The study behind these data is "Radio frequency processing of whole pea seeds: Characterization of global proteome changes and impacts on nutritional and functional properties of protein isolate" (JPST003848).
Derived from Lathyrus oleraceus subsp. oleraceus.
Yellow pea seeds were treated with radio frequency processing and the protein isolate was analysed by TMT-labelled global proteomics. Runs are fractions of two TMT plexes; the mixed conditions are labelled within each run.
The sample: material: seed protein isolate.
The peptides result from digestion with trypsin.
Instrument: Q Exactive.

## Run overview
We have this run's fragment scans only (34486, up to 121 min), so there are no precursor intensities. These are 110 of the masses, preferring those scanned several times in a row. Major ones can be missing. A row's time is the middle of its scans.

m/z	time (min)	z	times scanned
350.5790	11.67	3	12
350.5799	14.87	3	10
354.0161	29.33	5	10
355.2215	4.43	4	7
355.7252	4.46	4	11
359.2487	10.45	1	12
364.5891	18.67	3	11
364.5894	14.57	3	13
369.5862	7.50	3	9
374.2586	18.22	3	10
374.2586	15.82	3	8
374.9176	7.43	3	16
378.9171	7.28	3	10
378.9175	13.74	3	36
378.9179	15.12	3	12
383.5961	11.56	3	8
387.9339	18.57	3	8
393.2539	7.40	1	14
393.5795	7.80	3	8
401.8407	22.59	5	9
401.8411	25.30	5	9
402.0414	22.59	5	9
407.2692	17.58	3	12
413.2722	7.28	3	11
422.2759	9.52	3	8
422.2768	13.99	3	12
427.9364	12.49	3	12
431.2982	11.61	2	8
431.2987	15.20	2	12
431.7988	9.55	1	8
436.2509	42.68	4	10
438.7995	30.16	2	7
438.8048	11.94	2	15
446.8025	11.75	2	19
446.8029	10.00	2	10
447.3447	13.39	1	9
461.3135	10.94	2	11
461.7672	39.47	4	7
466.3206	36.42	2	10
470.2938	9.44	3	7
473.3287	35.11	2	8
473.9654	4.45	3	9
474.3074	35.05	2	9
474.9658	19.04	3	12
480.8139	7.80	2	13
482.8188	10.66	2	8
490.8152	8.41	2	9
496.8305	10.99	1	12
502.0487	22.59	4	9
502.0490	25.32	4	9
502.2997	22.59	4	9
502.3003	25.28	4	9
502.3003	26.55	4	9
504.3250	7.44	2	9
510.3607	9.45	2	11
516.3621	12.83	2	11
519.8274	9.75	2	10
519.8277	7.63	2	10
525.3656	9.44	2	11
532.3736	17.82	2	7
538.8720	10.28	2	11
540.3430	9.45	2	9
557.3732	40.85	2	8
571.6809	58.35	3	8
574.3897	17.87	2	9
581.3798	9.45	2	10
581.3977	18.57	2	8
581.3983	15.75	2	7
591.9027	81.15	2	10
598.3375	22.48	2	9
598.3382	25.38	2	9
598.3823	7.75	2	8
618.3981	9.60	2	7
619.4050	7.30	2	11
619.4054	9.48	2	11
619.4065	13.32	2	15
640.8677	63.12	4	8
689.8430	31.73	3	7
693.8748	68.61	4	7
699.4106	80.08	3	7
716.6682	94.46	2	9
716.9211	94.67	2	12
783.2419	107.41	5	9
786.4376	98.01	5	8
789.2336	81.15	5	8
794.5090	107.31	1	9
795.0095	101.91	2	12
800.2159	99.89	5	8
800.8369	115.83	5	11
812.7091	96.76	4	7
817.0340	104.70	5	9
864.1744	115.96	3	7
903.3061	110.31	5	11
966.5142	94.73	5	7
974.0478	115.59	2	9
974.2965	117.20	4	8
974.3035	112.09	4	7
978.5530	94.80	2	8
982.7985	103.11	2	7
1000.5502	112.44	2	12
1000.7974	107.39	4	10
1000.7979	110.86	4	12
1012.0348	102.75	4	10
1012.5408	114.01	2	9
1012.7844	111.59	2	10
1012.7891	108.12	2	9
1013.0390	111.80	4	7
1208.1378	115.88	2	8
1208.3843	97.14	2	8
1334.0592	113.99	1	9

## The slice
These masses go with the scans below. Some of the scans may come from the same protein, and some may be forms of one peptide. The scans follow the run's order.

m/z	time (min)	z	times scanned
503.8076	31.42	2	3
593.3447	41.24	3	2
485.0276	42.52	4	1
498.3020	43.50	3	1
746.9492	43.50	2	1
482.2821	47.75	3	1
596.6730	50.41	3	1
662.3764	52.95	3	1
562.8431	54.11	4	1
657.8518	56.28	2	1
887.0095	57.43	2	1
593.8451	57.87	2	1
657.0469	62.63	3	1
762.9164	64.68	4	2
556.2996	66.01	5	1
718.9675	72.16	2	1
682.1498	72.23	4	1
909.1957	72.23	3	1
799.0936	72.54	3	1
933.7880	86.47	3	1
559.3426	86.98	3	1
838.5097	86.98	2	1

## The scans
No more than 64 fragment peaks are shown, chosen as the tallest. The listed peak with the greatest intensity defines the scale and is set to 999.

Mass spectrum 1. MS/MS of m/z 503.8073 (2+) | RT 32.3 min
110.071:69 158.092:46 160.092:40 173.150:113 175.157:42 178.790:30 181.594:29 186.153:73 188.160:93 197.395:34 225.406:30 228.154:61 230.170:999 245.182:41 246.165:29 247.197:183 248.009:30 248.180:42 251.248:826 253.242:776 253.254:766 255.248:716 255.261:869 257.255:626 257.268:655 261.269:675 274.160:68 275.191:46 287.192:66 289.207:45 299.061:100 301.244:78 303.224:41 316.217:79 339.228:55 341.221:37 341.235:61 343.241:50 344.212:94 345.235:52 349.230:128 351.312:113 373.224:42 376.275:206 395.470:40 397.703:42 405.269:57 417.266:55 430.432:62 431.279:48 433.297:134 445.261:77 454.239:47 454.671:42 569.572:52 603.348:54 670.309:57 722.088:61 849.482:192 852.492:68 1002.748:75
Marked peaks: no ion series assigned
Match: unidentified

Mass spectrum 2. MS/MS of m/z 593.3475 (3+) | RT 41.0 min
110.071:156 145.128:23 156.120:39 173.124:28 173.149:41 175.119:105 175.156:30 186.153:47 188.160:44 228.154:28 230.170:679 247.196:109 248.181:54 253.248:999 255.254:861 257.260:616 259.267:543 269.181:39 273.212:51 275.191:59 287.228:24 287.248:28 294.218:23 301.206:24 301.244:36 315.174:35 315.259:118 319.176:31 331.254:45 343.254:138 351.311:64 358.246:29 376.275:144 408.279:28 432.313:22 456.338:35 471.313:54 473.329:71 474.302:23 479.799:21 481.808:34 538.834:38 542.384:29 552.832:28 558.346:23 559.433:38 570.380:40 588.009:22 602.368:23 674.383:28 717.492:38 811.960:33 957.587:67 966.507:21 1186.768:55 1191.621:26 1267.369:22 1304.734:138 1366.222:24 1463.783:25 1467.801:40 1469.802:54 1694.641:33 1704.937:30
Marked peaks:
- 175.119: y1 +R
- 474.302: y4 +SVL
- 674.383: y6 +AE
- 1191.621: y10
- 294.218: b1^2+ +(+229.16)-K(+229.16)
- 358.246: b2^2+ +Q
- 957.587: b4 +QN
- 552.832: b5^2+ +F
- 1304.734: b7 +AE
- 559.433: a1
- 230.170: cleaved tag
Match: (+229.16)-K(+229.16)QQNFAESVLR
Match confidence: very likely
From: Glycerol-3-phosphate acyltransferase 9 (KIW84_014150, A0A9D5BM24)

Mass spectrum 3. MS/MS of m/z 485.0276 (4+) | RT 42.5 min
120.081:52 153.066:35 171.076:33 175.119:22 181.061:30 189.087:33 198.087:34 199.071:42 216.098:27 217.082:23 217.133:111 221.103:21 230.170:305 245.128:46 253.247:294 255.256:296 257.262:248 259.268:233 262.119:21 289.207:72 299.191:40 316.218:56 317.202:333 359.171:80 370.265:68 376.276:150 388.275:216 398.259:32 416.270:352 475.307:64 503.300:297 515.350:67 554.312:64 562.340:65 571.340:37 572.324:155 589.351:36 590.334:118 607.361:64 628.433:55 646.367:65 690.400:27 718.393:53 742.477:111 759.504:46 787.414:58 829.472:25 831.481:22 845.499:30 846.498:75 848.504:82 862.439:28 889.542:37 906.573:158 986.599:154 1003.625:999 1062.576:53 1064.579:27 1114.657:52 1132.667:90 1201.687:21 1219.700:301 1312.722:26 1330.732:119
Marked peaks: no ion series assigned
Match: unassigned

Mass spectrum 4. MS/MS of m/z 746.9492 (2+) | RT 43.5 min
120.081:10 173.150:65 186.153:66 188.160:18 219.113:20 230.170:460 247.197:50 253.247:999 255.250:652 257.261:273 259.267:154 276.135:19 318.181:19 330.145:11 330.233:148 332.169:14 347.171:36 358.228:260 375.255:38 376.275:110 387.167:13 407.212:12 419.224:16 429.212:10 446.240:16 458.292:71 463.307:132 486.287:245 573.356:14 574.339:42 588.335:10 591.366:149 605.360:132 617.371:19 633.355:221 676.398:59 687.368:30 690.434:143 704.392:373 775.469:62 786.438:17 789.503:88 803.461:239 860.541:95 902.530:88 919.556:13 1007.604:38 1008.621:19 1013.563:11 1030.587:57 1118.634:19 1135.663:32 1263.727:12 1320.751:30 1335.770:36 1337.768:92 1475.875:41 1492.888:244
Marked peaks:
- 376.275: y1 +K(+229.16)
- 463.307: y2 +S
- 591.366: y3 +Q
- 690.434: y4 +V
- 789.503: y5 +V
- 860.541: y6 +A
- 1007.604: y7 +F
- 1135.663: y8 +Q
- 358.228: b1 +(+229.16)-Q
- 486.287: b2 +Q
- 633.355: b3 +F
- 704.392: b4 +A
- 803.461: b5 +V
- 902.530: b6 +V
- 1030.587: b7 +Q
- 573.356: y3-18
- 574.339: y3-17
- 1118.634: y8-17
- 687.368: b4-17
- 786.438: b5-17
- 1013.563: b7-17
- 330.233: a1
- 458.292: a2
- 605.360: a3
- 676.398: a4
- 775.469: a5
- 1492.888: precursor
- 219.113: internal FA
- 276.135: internal QF
- 318.181: internal FAV
- 347.171: internal QFA
- 446.240: internal QFAV
- 120.081: Imm-F
- 230.170: cleaved tag
Match: (+229.16)-QQFAVVQSK(+229.16)
Match confidence: near certain
From: TMEM205-like domain-containing protein (KIW84_074683, A0A9D4ZYX6)

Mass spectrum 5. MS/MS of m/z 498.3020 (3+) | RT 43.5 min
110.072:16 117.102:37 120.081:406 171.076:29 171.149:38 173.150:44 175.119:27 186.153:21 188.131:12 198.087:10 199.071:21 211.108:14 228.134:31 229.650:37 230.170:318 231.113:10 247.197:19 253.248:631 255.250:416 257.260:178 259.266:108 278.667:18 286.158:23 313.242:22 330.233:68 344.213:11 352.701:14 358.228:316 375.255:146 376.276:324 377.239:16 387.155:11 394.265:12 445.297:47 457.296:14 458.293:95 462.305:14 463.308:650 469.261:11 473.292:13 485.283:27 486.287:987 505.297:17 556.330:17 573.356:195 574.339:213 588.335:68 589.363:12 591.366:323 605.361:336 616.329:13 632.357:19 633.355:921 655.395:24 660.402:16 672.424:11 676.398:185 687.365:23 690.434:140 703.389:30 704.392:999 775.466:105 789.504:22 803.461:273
Same neutral mass as scan 4, at another charge and at about the same time. The peaks in common include that scan's b3, b4, b5, y1, y2, y3, y4 and y5.
Marked peaks:
- 376.276: y1 +K(+229.16)
- 463.308: y2 +S
- 591.366: y3 +Q
- 690.434: y4 +V
- 789.504: y5 +V
- 358.228: b1 +(+229.16)-Q
- 486.287: b2 +Q
- 633.355: b3 +F
- 704.392: b4 +A
- 803.461: b5 +V
- 445.297: y2-18
- 573.356: y3-18
- 574.339: y3-17
- 672.424: y4-18
- 469.261: b2-17
- 616.329: b3-17
- 687.365: b4-17
- 330.233: a1
- 458.293: a2
- 605.361: a3
- 676.398: a4
- 775.466: a5
- 228.134: internal VQ
- 120.081: Imm-F
- 230.170: cleaved tag
Match: (+229.16)-QQFAVVQSK(+229.16)
Match confidence: near certain
From: TMEM205-like domain-containing protein (KIW84_074683, A0A9D4ZYX6)

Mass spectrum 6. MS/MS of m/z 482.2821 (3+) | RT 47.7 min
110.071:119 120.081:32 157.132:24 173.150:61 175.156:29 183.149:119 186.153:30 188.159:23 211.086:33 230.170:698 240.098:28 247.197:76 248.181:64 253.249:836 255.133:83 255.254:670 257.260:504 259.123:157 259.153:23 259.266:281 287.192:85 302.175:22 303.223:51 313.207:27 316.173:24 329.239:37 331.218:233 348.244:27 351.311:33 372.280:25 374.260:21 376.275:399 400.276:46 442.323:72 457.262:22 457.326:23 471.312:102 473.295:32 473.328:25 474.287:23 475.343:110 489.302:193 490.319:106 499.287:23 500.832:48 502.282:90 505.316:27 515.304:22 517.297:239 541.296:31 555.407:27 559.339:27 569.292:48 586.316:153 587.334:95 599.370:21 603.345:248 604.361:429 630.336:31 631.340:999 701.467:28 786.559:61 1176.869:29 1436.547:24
Marked peaks:
- 376.275: y1 +K(+229.16)
- 490.319: y2 +N
- 604.361: y3 +N
- 331.218: b1 +(+229.16)-T
- 517.297: b2 +W
- 631.340: b3 +N
- 473.295: y2-17
- 587.334: y3-17
- 499.287: b2-18
- 303.223: a1
- 489.302: a2
- 603.345: a3
- 230.170: cleaved tag
Match: (+229.16)-TWNPINNK(+229.16)
Match confidence: near certain
From: Ribulose bisphosphate carboxylase small subunit (KIW84_040443, A0A9D4X7I8)

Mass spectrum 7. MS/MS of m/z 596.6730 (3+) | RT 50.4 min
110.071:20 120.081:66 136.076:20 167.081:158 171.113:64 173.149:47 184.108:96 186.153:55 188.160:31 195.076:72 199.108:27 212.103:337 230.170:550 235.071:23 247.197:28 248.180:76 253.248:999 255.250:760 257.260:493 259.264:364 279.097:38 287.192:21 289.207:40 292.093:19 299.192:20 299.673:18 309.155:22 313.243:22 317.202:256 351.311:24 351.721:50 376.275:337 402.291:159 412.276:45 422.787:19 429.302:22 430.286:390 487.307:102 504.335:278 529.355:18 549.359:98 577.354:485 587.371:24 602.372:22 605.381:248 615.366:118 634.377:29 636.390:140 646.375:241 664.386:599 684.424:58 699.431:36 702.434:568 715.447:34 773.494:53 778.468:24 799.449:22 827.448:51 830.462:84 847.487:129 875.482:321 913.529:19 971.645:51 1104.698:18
Marked peaks:
- 376.275: y1 +K(+229.16)
- 504.335: y2 +Q
- 605.381: y3 +T
- 702.434: y4 +P
- 351.721: y4^2+
- 913.529: y6 +PN
- 317.202: b1 +(+229.16)-S
- 430.286: b2 +I
- 577.354: b3 +F
- 664.386: b4 +S
- 875.482: b6 +PN
- 487.307: y2-17
- 587.371: y3-18
- 684.424: y4-18
- 799.449: y5-17
- 412.276: b2-18
- 646.375: b4-18
- 289.207: a1
- 402.291: a2
- 549.359: a3
- 636.390: a4
- 847.487: a6
- 171.113: internal PT-28
- 184.108: internal PN-28
- 199.108: internal PT
- 212.103: internal PN
- 309.155: internal PNP
- 120.081: Imm-F
- 230.170: cleaved tag
Match: (+229.16)-SIFSPNPNPTQK(+229.16)
Match confidence: near certain
From: TMEM205-like domain-containing protein (KIW84_074683, A0A9D4ZYX6)

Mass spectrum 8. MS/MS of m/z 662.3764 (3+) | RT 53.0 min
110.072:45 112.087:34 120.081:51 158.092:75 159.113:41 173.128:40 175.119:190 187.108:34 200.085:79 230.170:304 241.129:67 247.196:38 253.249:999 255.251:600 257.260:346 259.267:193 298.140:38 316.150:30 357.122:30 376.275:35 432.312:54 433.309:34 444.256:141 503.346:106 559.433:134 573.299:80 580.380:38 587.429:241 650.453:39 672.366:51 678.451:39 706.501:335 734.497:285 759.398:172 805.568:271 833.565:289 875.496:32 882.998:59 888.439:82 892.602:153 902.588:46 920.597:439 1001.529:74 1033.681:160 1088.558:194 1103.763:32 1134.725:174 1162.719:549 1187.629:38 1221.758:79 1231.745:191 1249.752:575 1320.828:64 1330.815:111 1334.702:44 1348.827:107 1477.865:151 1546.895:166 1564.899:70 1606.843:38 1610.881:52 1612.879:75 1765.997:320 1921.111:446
Marked peaks:
- 175.119: y1 +R
- 587.429: b1 +(+229.16)-K(+229.16)
- 734.497: b2 +F
- 833.565: b3 +V
- 920.597: b4 +S
- 1033.681: b5 +L
- 1162.719: b6 +E
- 1249.752: b7 +S
- 1348.827: b8 +V
- 1477.865: b9 +E
- 1564.899: b10 +S
- 158.092: y1-17
- 444.256: y4-64
- 573.299: y5-64
- 672.366: y6-64
- 759.398: y7-64
- 888.439: y8-64
- 1001.529: y9-64
- 1088.558: y10-64
- 1187.629: y11-64
- 1334.702: y12-64
- 902.588: b4-18
- 1231.745: b7-18
- 1330.815: b8-18
- 1546.895: b10-18
- 559.433: a1
- 706.501: a2
- 805.568: a3
- 892.602: a4
- 1134.725: a6
- 1221.758: a7
- 1320.828: a8
- 159.113: internal VS-28
- 187.108: internal VS
- 298.140: internal ESV-18
- 316.150: internal ESV
- 112.087: Imm-R-17
- 120.081: Imm-F
- 230.170: cleaved tag
Match: (+229.16)-K(+229.16)FVSLESVESVM(+15.99)R
Match confidence: near certain
From: TMEM205-like domain-containing protein (KIW84_074683, A0A9D4ZYX6)

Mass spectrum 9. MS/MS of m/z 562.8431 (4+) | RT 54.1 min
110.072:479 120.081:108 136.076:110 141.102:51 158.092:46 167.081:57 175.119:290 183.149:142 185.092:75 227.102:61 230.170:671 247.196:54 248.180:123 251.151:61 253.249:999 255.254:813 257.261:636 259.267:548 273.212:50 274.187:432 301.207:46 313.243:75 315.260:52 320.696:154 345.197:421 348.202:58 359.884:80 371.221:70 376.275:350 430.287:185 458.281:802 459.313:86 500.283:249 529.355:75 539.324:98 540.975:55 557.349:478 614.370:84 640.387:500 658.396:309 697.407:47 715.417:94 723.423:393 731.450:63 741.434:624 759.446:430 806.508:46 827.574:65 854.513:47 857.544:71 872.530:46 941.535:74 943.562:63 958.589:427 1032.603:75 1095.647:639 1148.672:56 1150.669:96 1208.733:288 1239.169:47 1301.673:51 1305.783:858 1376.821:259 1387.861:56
Marked peaks:
- 175.119: y1 +R
- 274.187: y2 +V
- 500.283: y4 +PE
- 857.544: y5 +K(+229.16)
- 958.589: y6 +T
- 1095.647: y7 +H
- 1208.733: y8 +L
- 1305.783: y9 +P
- 1376.821: y10 +A
- 345.197: b1 +(+229.16)-D
- 458.281: b2 +L
- 557.349: b3 +V
- 658.396: b4 +T
- 759.446: b5 +T
- 872.530: b6 +L
- 943.562: b7 +A
- 158.092: y1-17
- 539.324: y7-18^2+
- 640.387: b4-18
- 741.434: b5-18
- 854.513: b6-18
- 430.287: a2
- 529.355: a3
- 731.450: a5
- 227.102: internal PE
- 251.151: internal LH
- 348.202: internal PLH
- 459.313: internal TK(+229.16)
- 806.508: internal PLHTK(+229.16)
- 110.072: Imm-H
- 230.170: cleaved tag
Match: (+229.16)-DLVTTLAPLHTK(+229.16)PEVR
Match confidence: near certain
From: non-specific serine/threonine protein kinase (KIW84_020032, A0A9D5B219)

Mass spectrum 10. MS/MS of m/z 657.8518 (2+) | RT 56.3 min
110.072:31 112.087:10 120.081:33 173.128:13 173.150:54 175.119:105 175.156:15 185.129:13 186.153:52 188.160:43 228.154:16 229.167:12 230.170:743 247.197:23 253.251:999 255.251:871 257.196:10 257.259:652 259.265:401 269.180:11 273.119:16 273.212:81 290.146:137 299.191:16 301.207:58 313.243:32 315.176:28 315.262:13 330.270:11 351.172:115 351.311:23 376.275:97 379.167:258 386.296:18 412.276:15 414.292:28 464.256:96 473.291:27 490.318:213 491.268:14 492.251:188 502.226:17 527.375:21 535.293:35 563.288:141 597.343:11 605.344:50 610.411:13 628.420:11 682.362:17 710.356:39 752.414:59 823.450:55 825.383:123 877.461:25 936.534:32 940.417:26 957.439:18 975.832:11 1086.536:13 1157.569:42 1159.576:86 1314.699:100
Marked peaks:
- 376.275: y1 +K[+229.1629]
- 490.318: y2 +N
- 605.344: y3 +D
- 752.414: y4 +F
- 823.450: y5 +A
- 936.534: y6 +L
- 379.167: b1 +[+229.1629]-C[+45.9877]
- 492.251: b2 +L
- 563.288: b3 +A
- 710.356: b4 +F
- 825.383: b5 +D
- 473.291: y2-17
- 351.172: a1
- 464.256: a2
- 535.293: a3
- 682.362: a4
- 1314.699: precursor
- 120.081: Imm-F
- 230.170: cleaved tag
Match: [+229.1629]-C[+45.9877]LAFDNK[+229.1629]
Match confidence: very likely
From: Ribulose bisphosphate carboxylase small subunit (KIW84_040443, A0A9D4X7I8)

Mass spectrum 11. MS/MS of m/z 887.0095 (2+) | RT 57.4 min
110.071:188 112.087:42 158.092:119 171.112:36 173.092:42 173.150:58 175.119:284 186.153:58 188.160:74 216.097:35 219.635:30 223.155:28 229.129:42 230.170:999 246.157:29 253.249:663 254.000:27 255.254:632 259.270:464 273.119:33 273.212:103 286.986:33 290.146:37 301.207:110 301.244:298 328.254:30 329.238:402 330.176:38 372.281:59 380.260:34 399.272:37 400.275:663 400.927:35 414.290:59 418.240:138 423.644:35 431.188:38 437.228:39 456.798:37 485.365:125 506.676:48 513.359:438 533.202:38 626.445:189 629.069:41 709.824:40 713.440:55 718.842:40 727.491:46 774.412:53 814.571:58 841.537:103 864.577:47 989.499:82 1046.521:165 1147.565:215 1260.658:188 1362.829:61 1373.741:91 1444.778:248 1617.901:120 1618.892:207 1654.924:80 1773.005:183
Marked peaks:
- 175.119: y1 +R
- 246.157: y2 +A
- 418.240: y4 +AT
- 774.412: y8
- 989.499: y11 +GAS
- 1046.521: y12 +G
- 1147.565: y13 +T
- 1260.658: y14 +I
- 1373.741: y15 +L
- 1444.778: y16 +A
- 329.238: b1 +(+229.16)-V
- 400.275: b2 +A
- 513.359: b3 +L
- 626.445: b4 +I
- 727.491: b5 +T
- 841.537: b7 +GG
- 158.092: y1-17
- 229.129: y2-17
- 330.176: y3-17
- 301.244: a1
- 372.281: a2
- 485.365: a3
- 1773.005: precursor
- 171.112: internal GI
- 173.092: internal AT
- 216.097: internal TGG
- 273.119: internal GGAS
- 112.087: Imm-R-17
- 230.170: cleaved tag
Match: (+229.16)-VALITGGASGIGEATAR
Match confidence: near certain
From: Secoisolariciresinol dehydrogenase-like (KIW84_074374, A0A9D4VR44)

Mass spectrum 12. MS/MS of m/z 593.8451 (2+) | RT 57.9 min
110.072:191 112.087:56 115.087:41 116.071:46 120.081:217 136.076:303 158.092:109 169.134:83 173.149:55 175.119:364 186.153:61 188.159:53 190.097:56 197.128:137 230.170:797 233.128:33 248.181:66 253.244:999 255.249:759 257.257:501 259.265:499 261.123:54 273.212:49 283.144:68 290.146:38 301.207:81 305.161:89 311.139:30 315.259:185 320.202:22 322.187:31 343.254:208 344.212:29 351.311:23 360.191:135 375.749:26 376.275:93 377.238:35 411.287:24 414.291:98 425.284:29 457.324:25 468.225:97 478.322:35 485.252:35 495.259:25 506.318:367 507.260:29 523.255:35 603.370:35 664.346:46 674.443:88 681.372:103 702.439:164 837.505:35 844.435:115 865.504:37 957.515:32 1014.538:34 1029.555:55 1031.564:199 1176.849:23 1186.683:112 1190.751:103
Marked peaks:
- 175.119: y1 +R
- 322.187: y2 +F
- 485.252: y3 +Y
- 681.372: y5 +PV
- 844.435: y6 +Y
- 343.254: b1 +(+229.16)-I
- 506.318: b2 +Y
- 603.370: b3 +P
- 702.439: b4 +V
- 865.504: b5 +Y
- 158.092: y1-17
- 305.161: y2-17
- 468.225: y3-17
- 664.346: y5-17
- 315.259: a1
- 478.322: a2
- 674.443: a4
- 837.505: a5
- 1186.683: precursor
- 360.191: internal YPV
- 507.260: internal PVYF
- 523.255: internal YPVY
- 112.087: Imm-R-17
- 120.081: Imm-F
- 136.076: Imm-Y
- 230.170: cleaved tag
Match: (+229.16)-IYPVYFR
Match confidence: near certain
From: TMEM205-like domain-containing protein (KIW84_074683, A0A9D4ZYX6)

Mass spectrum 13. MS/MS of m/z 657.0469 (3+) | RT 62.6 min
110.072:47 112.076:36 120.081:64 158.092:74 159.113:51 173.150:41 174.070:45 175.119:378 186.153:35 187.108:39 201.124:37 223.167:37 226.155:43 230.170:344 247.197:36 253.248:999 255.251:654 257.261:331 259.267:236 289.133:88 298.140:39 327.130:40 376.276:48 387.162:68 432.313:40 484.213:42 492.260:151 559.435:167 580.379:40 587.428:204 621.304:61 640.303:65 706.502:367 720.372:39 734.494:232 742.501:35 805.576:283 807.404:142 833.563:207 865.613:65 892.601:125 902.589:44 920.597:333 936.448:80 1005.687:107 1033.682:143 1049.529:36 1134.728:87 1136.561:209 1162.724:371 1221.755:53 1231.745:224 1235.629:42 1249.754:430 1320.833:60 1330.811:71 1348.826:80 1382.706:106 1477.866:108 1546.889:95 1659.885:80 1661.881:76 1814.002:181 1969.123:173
Relative to scan 8, the neutral mass is about 15.99 Da lighter. Recurring here: scan 8's b3, b4, b5, b6, b7, b8, b9 and y1.
Marked peaks:
- 175.119: y1 +R
- 492.260: y4 +SVM
- 621.304: y5 +E
- 720.372: y6 +V
- 807.404: y7 +S
- 936.448: y8 +E
- 1049.529: y9 +L
- 1136.561: y10 +S
- 1235.629: y11 +V
- 1382.706: y12 +F
- 587.428: b1 +(+229.16)-K(+229.16)
- 734.494: b2 +F
- 833.563: b3 +V
- 920.597: b4 +S
- 1033.682: b5 +L
- 1162.724: b6 +E
- 1249.754: b7 +S
- 1348.826: b8 +V
- 1477.866: b9 +E
- 158.092: y1-17
- 289.133: y2-17
- 902.589: b4-18
- 1231.745: b7-18
- 1330.811: b8-18
- 1546.889: b10-18
- 559.435: a1
- 706.502: a2
- 805.576: a3
- 892.601: a4
- 1005.687: a5
- 1134.728: a6
- 1221.755: a7
- 1320.833: a8
- 1969.123: precursor
- 159.113: internal VS-28
- 187.108: internal VS
- 201.124: internal SL
- 120.081: Imm-F
- 230.170: cleaved tag
Match: (+229.16)-K(+229.16)FVSLESVESVMR
Match confidence: near certain
From: TMEM205-like domain-containing protein (KIW84_074683, A0A9D4ZYX6)

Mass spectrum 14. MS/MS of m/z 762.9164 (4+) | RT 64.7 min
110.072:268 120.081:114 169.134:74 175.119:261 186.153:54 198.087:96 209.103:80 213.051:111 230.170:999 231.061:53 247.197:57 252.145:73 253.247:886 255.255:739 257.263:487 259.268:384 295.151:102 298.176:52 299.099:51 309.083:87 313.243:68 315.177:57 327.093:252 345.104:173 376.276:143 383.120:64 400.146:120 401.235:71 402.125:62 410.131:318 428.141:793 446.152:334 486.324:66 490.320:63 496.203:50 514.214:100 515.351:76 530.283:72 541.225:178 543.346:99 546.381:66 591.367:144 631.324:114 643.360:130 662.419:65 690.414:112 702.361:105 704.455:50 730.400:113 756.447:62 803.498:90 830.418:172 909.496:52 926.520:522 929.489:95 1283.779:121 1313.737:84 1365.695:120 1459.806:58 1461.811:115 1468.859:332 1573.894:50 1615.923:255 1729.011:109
Marked peaks:
- 376.276: y1 +K(+229.16)
- 490.320: y2 +N
- 591.367: y3 +T
- 704.455: y4 +I
- 631.324: b5
- 702.361: b6 +A
- 830.418: b7 +Q
- 929.489: b8 +V
- 1365.695: b12
- 110.072: Imm-H
- 230.170: cleaved tag
Match: (+229.16)-GDATGAQVVAHELAHSWTGNLITNK(+229.16)
Match confidence: very likely
From: Leucine aminopeptidase (KIW84_066456, A0A9D4WFU1)

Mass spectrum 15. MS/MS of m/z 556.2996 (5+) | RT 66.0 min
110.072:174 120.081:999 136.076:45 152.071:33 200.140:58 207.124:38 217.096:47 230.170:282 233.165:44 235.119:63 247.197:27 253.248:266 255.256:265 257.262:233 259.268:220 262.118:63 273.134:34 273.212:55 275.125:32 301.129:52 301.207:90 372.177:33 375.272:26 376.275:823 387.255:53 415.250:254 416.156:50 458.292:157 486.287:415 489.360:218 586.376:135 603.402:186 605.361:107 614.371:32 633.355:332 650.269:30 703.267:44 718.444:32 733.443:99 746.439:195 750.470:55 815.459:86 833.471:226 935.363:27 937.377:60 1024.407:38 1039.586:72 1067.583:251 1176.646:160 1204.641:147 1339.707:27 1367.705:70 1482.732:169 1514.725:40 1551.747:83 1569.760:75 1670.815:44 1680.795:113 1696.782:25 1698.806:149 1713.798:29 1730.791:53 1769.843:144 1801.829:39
Marked peaks: no ion series assigned
Match: unknown

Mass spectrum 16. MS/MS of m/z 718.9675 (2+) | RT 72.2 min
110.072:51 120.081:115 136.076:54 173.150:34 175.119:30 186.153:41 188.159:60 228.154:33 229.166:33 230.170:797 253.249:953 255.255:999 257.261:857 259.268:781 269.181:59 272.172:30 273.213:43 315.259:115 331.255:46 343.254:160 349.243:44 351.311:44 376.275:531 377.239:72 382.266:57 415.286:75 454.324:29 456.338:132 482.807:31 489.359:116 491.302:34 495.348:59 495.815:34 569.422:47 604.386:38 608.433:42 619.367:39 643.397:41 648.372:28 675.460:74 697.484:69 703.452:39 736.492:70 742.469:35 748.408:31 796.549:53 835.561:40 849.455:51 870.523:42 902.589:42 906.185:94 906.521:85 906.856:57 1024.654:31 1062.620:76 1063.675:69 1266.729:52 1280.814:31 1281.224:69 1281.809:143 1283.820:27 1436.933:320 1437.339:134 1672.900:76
Marked peaks: no ion series assigned
Match: no reliable match

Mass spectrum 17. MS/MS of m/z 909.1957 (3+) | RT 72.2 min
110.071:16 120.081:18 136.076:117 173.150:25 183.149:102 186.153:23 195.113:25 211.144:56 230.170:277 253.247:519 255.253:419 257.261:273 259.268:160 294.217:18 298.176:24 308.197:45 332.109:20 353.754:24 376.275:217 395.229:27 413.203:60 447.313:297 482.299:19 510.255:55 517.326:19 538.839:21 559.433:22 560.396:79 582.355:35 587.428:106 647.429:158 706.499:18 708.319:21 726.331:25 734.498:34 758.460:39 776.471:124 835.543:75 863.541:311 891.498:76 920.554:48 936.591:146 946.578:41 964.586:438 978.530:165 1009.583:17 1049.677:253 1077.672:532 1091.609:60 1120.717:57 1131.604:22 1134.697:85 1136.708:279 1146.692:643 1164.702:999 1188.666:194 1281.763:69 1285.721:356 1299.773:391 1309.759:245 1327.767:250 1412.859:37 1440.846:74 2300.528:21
Marked peaks:
- 376.275: y1 +K(+229.16)
- 447.313: y2 +A
- 560.396: y3 +I
- 647.429: y4 +S
- 776.471: y5 +E
- 891.498: y6 +D
- 978.530: y7 +S
- 1091.609: y8 +L
- 1188.666: y9 +P
- 1285.721: y10 +P
- 587.428: b1 +(+229.16)-K(+229.16)
- 294.217: b1^2+
- 734.498: b2 +F
- 863.541: b3 +E
- 964.586: b4 +T
- 1077.672: b5 +L
- 1164.702: b6 +S
- 1327.767: b7 +Y
- 1440.846: b8 +L
- 758.460: y5-18
- 946.578: b4-18
- 1146.692: b6-18
- 1309.759: b7-18
- 559.433: a1
- 706.499: a2
- 835.543: a3
- 936.591: a4
- 1049.677: a5
- 1136.708: a6
- 1299.773: a7
- 1412.859: a8
- 183.149: internal LP-28
- 195.113: internal PP
- 211.144: internal LP
- 298.176: internal PLS
- 308.197: internal LPP
- 332.109: internal SDE
- 395.229: internal PPLS
- 413.203: internal PLSD
- 510.255: internal PPLSD
- 120.081: Imm-F
- 136.076: Imm-Y
- 230.170: cleaved tag
Match: (+229.16)-K(+229.16)FETLSYLPPLSDESIAK(+229.16)
Match confidence: near certain
From: Ribulose bisphosphate carboxylase small subunit (KIW84_040443, A0A9D4X7I8)

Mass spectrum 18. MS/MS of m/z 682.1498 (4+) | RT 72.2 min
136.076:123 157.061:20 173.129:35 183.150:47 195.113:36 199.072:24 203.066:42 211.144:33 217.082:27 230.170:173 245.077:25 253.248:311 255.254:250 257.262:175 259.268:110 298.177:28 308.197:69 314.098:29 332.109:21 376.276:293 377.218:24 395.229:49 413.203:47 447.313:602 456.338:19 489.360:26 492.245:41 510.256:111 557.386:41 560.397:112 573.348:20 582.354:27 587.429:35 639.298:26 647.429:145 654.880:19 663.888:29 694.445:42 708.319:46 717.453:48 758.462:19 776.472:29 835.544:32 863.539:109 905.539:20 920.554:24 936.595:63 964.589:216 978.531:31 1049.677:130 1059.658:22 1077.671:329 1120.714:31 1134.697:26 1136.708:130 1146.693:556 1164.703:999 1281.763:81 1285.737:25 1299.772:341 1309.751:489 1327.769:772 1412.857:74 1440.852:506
Same neutral mass as scan 17, at another charge and at about the same time. Recurring here: that scan's b7, b8, y1, y2, y3, y4, y5 and y7.
Marked peaks:
- 376.276: y1 +K(+229.16)
- 447.313: y2 +A
- 560.397: y3 +I
- 647.429: y4 +S
- 776.472: y5 +E
- 978.531: y7 +SD
- 587.429: b1 +(+229.16)-K(+229.16)
- 863.539: b3 +FE
- 964.589: b4 +T
- 1077.671: b5 +L
- 1164.703: b6 +S
- 1327.769: b7 +Y
- 1440.852: b8 +L
- 758.462: y5-18
- 1059.658: b5-18
- 1146.693: b6-18
- 1309.751: b7-18
- 835.544: a3
- 936.595: a4
- 1049.677: a5
- 1136.708: a6
- 1299.772: a7
- 1412.857: a8
- 183.150: internal LP-28
- 195.113: internal PP
- 199.072: internal ES-18
- 203.066: internal SD
- 211.144: internal LP
- 217.082: internal ES
- 245.077: internal DE
- 298.177: internal PLS
- 308.197: internal LPP
- 314.098: internal SDE-18
- 332.109: internal SDE
- 395.229: internal PPLS
- 413.203: internal PLSD
- 510.256: internal PPLSD
- 639.298: internal PPLSDE
- 136.076: Imm-Y
- 230.170: cleaved tag
Match: (+229.16)-K(+229.16)FETLSYLPPLSDESIAK(+229.16)
Match confidence: near certain
From: Ribulose bisphosphate carboxylase small subunit (KIW84_040443, A0A9D4X7I8)

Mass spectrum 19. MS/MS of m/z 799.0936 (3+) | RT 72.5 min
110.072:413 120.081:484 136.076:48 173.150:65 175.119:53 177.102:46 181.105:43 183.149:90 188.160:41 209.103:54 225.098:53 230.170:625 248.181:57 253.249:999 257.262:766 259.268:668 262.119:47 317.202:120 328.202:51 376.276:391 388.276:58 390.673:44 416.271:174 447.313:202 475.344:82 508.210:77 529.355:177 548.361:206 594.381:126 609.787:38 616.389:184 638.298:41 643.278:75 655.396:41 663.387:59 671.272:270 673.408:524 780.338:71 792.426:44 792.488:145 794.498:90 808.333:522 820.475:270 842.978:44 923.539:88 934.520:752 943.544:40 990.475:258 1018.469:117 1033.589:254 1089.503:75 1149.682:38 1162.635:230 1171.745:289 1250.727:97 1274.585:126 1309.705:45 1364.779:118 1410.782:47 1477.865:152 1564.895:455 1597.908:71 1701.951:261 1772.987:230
Marked peaks:
- 376.276: y1 +K[+229.1629]
- 447.313: y2 +A
- 594.381: y3 +F
- 794.498: y5 +SI
- 923.539: y6 +E
- 508.210: b2 +[+229.1629]-EC[+45.9877]
- 671.272: b3 +Y
- 808.333: b4 +H
- 1018.469: b6 +PI
- 1089.503: b7 +A
- 1274.585: b9 +QG
- 643.278: a3
- 780.338: a4
- 990.475: a6
- 110.072: Imm-H
- 120.081: Imm-F
- 136.076: Imm-Y
- 230.170: cleaved tag
Match: [+229.1629]-EC[+45.9877]YHPIAQGVVESIFAK[+229.1629]
Match confidence: very likely
From: Leucine aminopeptidase (KIW84_066456, A0A9D4WFU1)

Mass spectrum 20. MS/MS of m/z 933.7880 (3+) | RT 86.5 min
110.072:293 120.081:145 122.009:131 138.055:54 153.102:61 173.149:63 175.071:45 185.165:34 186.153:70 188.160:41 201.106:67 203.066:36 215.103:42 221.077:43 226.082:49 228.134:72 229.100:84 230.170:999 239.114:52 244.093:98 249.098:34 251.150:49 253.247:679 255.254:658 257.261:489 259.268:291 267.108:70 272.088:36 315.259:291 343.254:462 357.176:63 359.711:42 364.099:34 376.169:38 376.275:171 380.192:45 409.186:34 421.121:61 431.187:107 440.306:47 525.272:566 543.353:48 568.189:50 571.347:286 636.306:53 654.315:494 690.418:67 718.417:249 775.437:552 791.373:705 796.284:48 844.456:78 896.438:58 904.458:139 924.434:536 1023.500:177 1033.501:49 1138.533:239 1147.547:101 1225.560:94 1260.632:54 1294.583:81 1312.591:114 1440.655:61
Marked peaks:
- 376.275: y1 +K[+229.1629]
- 525.272: y2 +C[+45.9877]
- 654.315: y3 +E
- 791.373: y4 +H
- 904.458: y5 +I
- 1033.501: y6 +E
- 1147.547: y7 +N
- 1260.632: y8 +I
- 343.254: b1 +[+229.1629]-L
- 440.306: b2 +P
- 571.347: b3 +M
- 718.417: b4 +F
- 775.437: b5 +G
- 924.434: b6 +C[+45.9877]
- 1023.500: b7 +V
- 1138.533: b8 +D
- 1225.560: b9 +S
- 1312.591: b10 +S
- 1440.655: b11 +Q
- 636.306: y3-18
- 1294.583: b10-18
- 315.259: a1
- 543.353: a3
- 690.418: a4
- 896.438: a6
- 175.071: internal SS
- 201.106: internal PM-28
- 203.066: internal DS
- 215.103: internal VD
- 226.082: internal NE-18
- 228.134: internal QV
- 229.100: internal PM
- 239.114: internal HE-28
- 244.093: internal NE
- 249.098: internal HE-18
- 251.150: internal IH
- 267.108: internal HE
- 357.176: internal INE
- 364.099: internal C[+45.9877]VD
- 376.169: internal PMF
- 380.192: internal EIH
- 421.121: internal GC[+45.9877]VD
- 110.072: Imm-H
- 120.081: Imm-F
- 230.170: cleaved tag
Match: [+229.1629]-LPMFGC[+45.9877]VDSSQVINEIHEC[+45.9877]K[+229.1629]
Match confidence: very likely
From: Ribulose bisphosphate carboxylase small subunit (KIW84_040443, A0A9D4X7I8)

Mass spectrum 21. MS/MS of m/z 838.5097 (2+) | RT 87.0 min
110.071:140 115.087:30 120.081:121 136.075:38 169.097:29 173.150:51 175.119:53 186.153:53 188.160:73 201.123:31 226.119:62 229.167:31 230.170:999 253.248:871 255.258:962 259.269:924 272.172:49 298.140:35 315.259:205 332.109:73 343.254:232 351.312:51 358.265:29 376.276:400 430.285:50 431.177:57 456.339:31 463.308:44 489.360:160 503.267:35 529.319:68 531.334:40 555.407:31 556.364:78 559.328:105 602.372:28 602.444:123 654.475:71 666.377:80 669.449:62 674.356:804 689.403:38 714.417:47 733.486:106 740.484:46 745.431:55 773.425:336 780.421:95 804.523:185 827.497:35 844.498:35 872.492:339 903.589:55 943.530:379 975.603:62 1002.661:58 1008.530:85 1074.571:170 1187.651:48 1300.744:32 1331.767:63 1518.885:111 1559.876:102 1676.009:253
Marked peaks:
- 376.276: y1 +K(+229.16)
- 489.360: y2 +L
- 602.444: y3 +L
- 733.486: y4 +M
- 804.523: y5 +A
- 903.589: y6 +V
- 1002.661: y7 +V
- 343.254: b1 +(+229.16)-I
- 430.285: b2 +S
- 559.328: b3 +E
- 674.356: b4 +D
- 773.425: b5 +V
- 872.492: b6 +V
- 943.530: b7 +A
- 1074.571: b8 +M
- 1187.651: b9 +L
- 1300.744: b10 +L
- 358.265: y1-18
- 315.259: a1
- 531.334: a3
- 745.431: a5
- 844.498: a6
- 1676.009: precursor
- 332.109: internal SED
- 431.177: internal SEDV
- 230.170: cleaved tag
Match: (+229.16)-ISEDVVAMLLK(+229.16)
Match confidence: near certain
From: V-type proton ATPase subunit G (KIW84_061941, A0A9D4W3V5)

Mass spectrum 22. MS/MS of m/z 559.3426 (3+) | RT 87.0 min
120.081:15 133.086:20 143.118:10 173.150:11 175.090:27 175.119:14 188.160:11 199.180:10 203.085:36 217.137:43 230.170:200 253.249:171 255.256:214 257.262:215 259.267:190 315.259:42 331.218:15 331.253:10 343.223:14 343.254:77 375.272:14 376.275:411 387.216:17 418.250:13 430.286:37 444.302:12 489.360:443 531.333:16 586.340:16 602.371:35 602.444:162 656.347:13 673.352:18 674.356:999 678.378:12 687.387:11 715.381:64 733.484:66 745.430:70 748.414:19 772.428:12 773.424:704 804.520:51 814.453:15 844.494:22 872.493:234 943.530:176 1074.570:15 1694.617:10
The same neutral mass as scan 21, in a different charge state and at about the same time. Recurring here: that scan's b6, b7, b8, y1, y2, y3, y4 and y5.
Marked peaks:
- 376.275: y1 +K(+229.16)
- 489.360: y2 +L
- 602.444: y3 +L
- 733.484: y4 +M
- 804.520: y5 +A
- 343.254: b1 +(+229.16)-I
- 430.286: b2 +S
- 674.356: b4 +ED
- 773.424: b5 +V
- 872.493: b6 +V
- 943.530: b7 +A
- 1074.570: b8 +M
- 656.347: b4-18
- 315.259: a1
- 531.333: a3
- 745.430: a5
- 844.494: a6
- 175.090: internal AM-28
- 203.085: internal AM
- 230.170: cleaved tag
Match: (+229.16)-ISEDVVAMLLK(+229.16)
Match confidence: near certain
From: V-type proton ATPase subunit G (KIW84_061941, A0A9D4W3V5)

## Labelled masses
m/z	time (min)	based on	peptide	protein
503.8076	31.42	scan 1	unlabelled	-
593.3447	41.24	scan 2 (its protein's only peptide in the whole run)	(+229.16)-K(+229.16)QQNFAESVLR	Glycerol-3-phosphate acyltransferase 9 (A0A9D5BM24) (rests on one peptide)
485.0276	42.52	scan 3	unlabelled	-
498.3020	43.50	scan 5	(+229.16)-QQFAVVQSK(+229.16)	TMEM205-like domain-containing protein (A0A9D4ZYX6)
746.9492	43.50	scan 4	(+229.16)-QQFAVVQSK(+229.16)	TMEM205-like domain-containing protein (A0A9D4ZYX6)
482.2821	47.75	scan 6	(+229.16)-TWNPINNK(+229.16)	Ribulose bisphosphate carboxylase small subunit (A0A9D4X7I8)
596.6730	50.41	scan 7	(+229.16)-SIFSPNPNPTQK(+229.16)	TMEM205-like domain-containing protein (A0A9D4ZYX6)
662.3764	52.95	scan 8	(+229.16)-K(+229.16)FVSLESVESVM(+15.99)R	TMEM205-like domain-containing protein (A0A9D4ZYX6)
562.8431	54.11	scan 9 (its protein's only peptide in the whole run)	(+229.16)-DLVTTLAPLHTK(+229.16)PEVR	non-specific serine/threonine protein kinase (A0A9D5B219) (rests on one peptide)
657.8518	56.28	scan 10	[+229.1629]-C[+45.9877]LAFDNK[+229.1629]	Ribulose bisphosphate carboxylase small subunit (A0A9D4X7I8)
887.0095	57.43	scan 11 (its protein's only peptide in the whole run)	(+229.16)-VALITGGASGIGEATAR	Secoisolariciresinol dehydrogenase-like (A0A9D4VR44) (rests on one peptide)
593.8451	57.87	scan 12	(+229.16)-IYPVYFR	TMEM205-like domain-containing protein (A0A9D4ZYX6)
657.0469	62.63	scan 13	(+229.16)-K(+229.16)FVSLESVESVMR	TMEM205-like domain-containing protein (A0A9D4ZYX6)
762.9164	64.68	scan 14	(+229.16)-GDATGAQVVAHELAHSWTGNLITNK(+229.16)	Leucine aminopeptidase (A0A9D4WFU1)
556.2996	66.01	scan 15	unlabelled	-
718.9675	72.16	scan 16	unlabelled	-
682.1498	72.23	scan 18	(+229.16)-K(+229.16)FETLSYLPPLSDESIAK(+229.16)	Ribulose bisphosphate carboxylase small subunit (A0A9D4X7I8)
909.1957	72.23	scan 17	(+229.16)-K(+229.16)FETLSYLPPLSDESIAK(+229.16)	Ribulose bisphosphate carboxylase small subunit (A0A9D4X7I8)
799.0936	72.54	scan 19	[+229.1629]-EC[+45.9877]YHPIAQGVVESIFAK[+229.1629]	Leucine aminopeptidase (A0A9D4WFU1)
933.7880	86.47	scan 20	[+229.1629]-LPMFGC[+45.9877]VDSSQVINEIHEC[+45.9877]K[+229.1629]	Ribulose bisphosphate carboxylase small subunit (A0A9D4X7I8)
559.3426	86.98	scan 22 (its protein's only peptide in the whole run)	(+229.16)-ISEDVVAMLLK(+229.16)	V-type proton ATPase subunit G (A0A9D4W3V5) (rests on one peptide)
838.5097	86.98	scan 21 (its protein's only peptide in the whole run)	(+229.16)-ISEDVVAMLLK(+229.16)	V-type proton ATPase subunit G (A0A9D4W3V5) (rests on one peptide)

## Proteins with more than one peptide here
- Scans 4, 5, 7, 8, 12 and 13: 4 peptides of TMEM205-like domain-containing protein (KIW84_074683, A0A9D4ZYX6). These scans cover residues 106-117, 319-331 and 363-378 of its 539 residues.
- Scans 6, 10, 17, 18 and 20: 4 peptides of Ribulose bisphosphate carboxylase small subunit (KIW84_040443, A0A9D4X7I8). These scans cover residues 69-94, 137-156 and 166-172 of its 189 residues.
- Scans 14 and 19: 2 peptides of Leucine aminopeptidase (KIW84_066456, A0A9D4WFU1). These scans cover residues 288-312 and 588-604 of its 606 residues.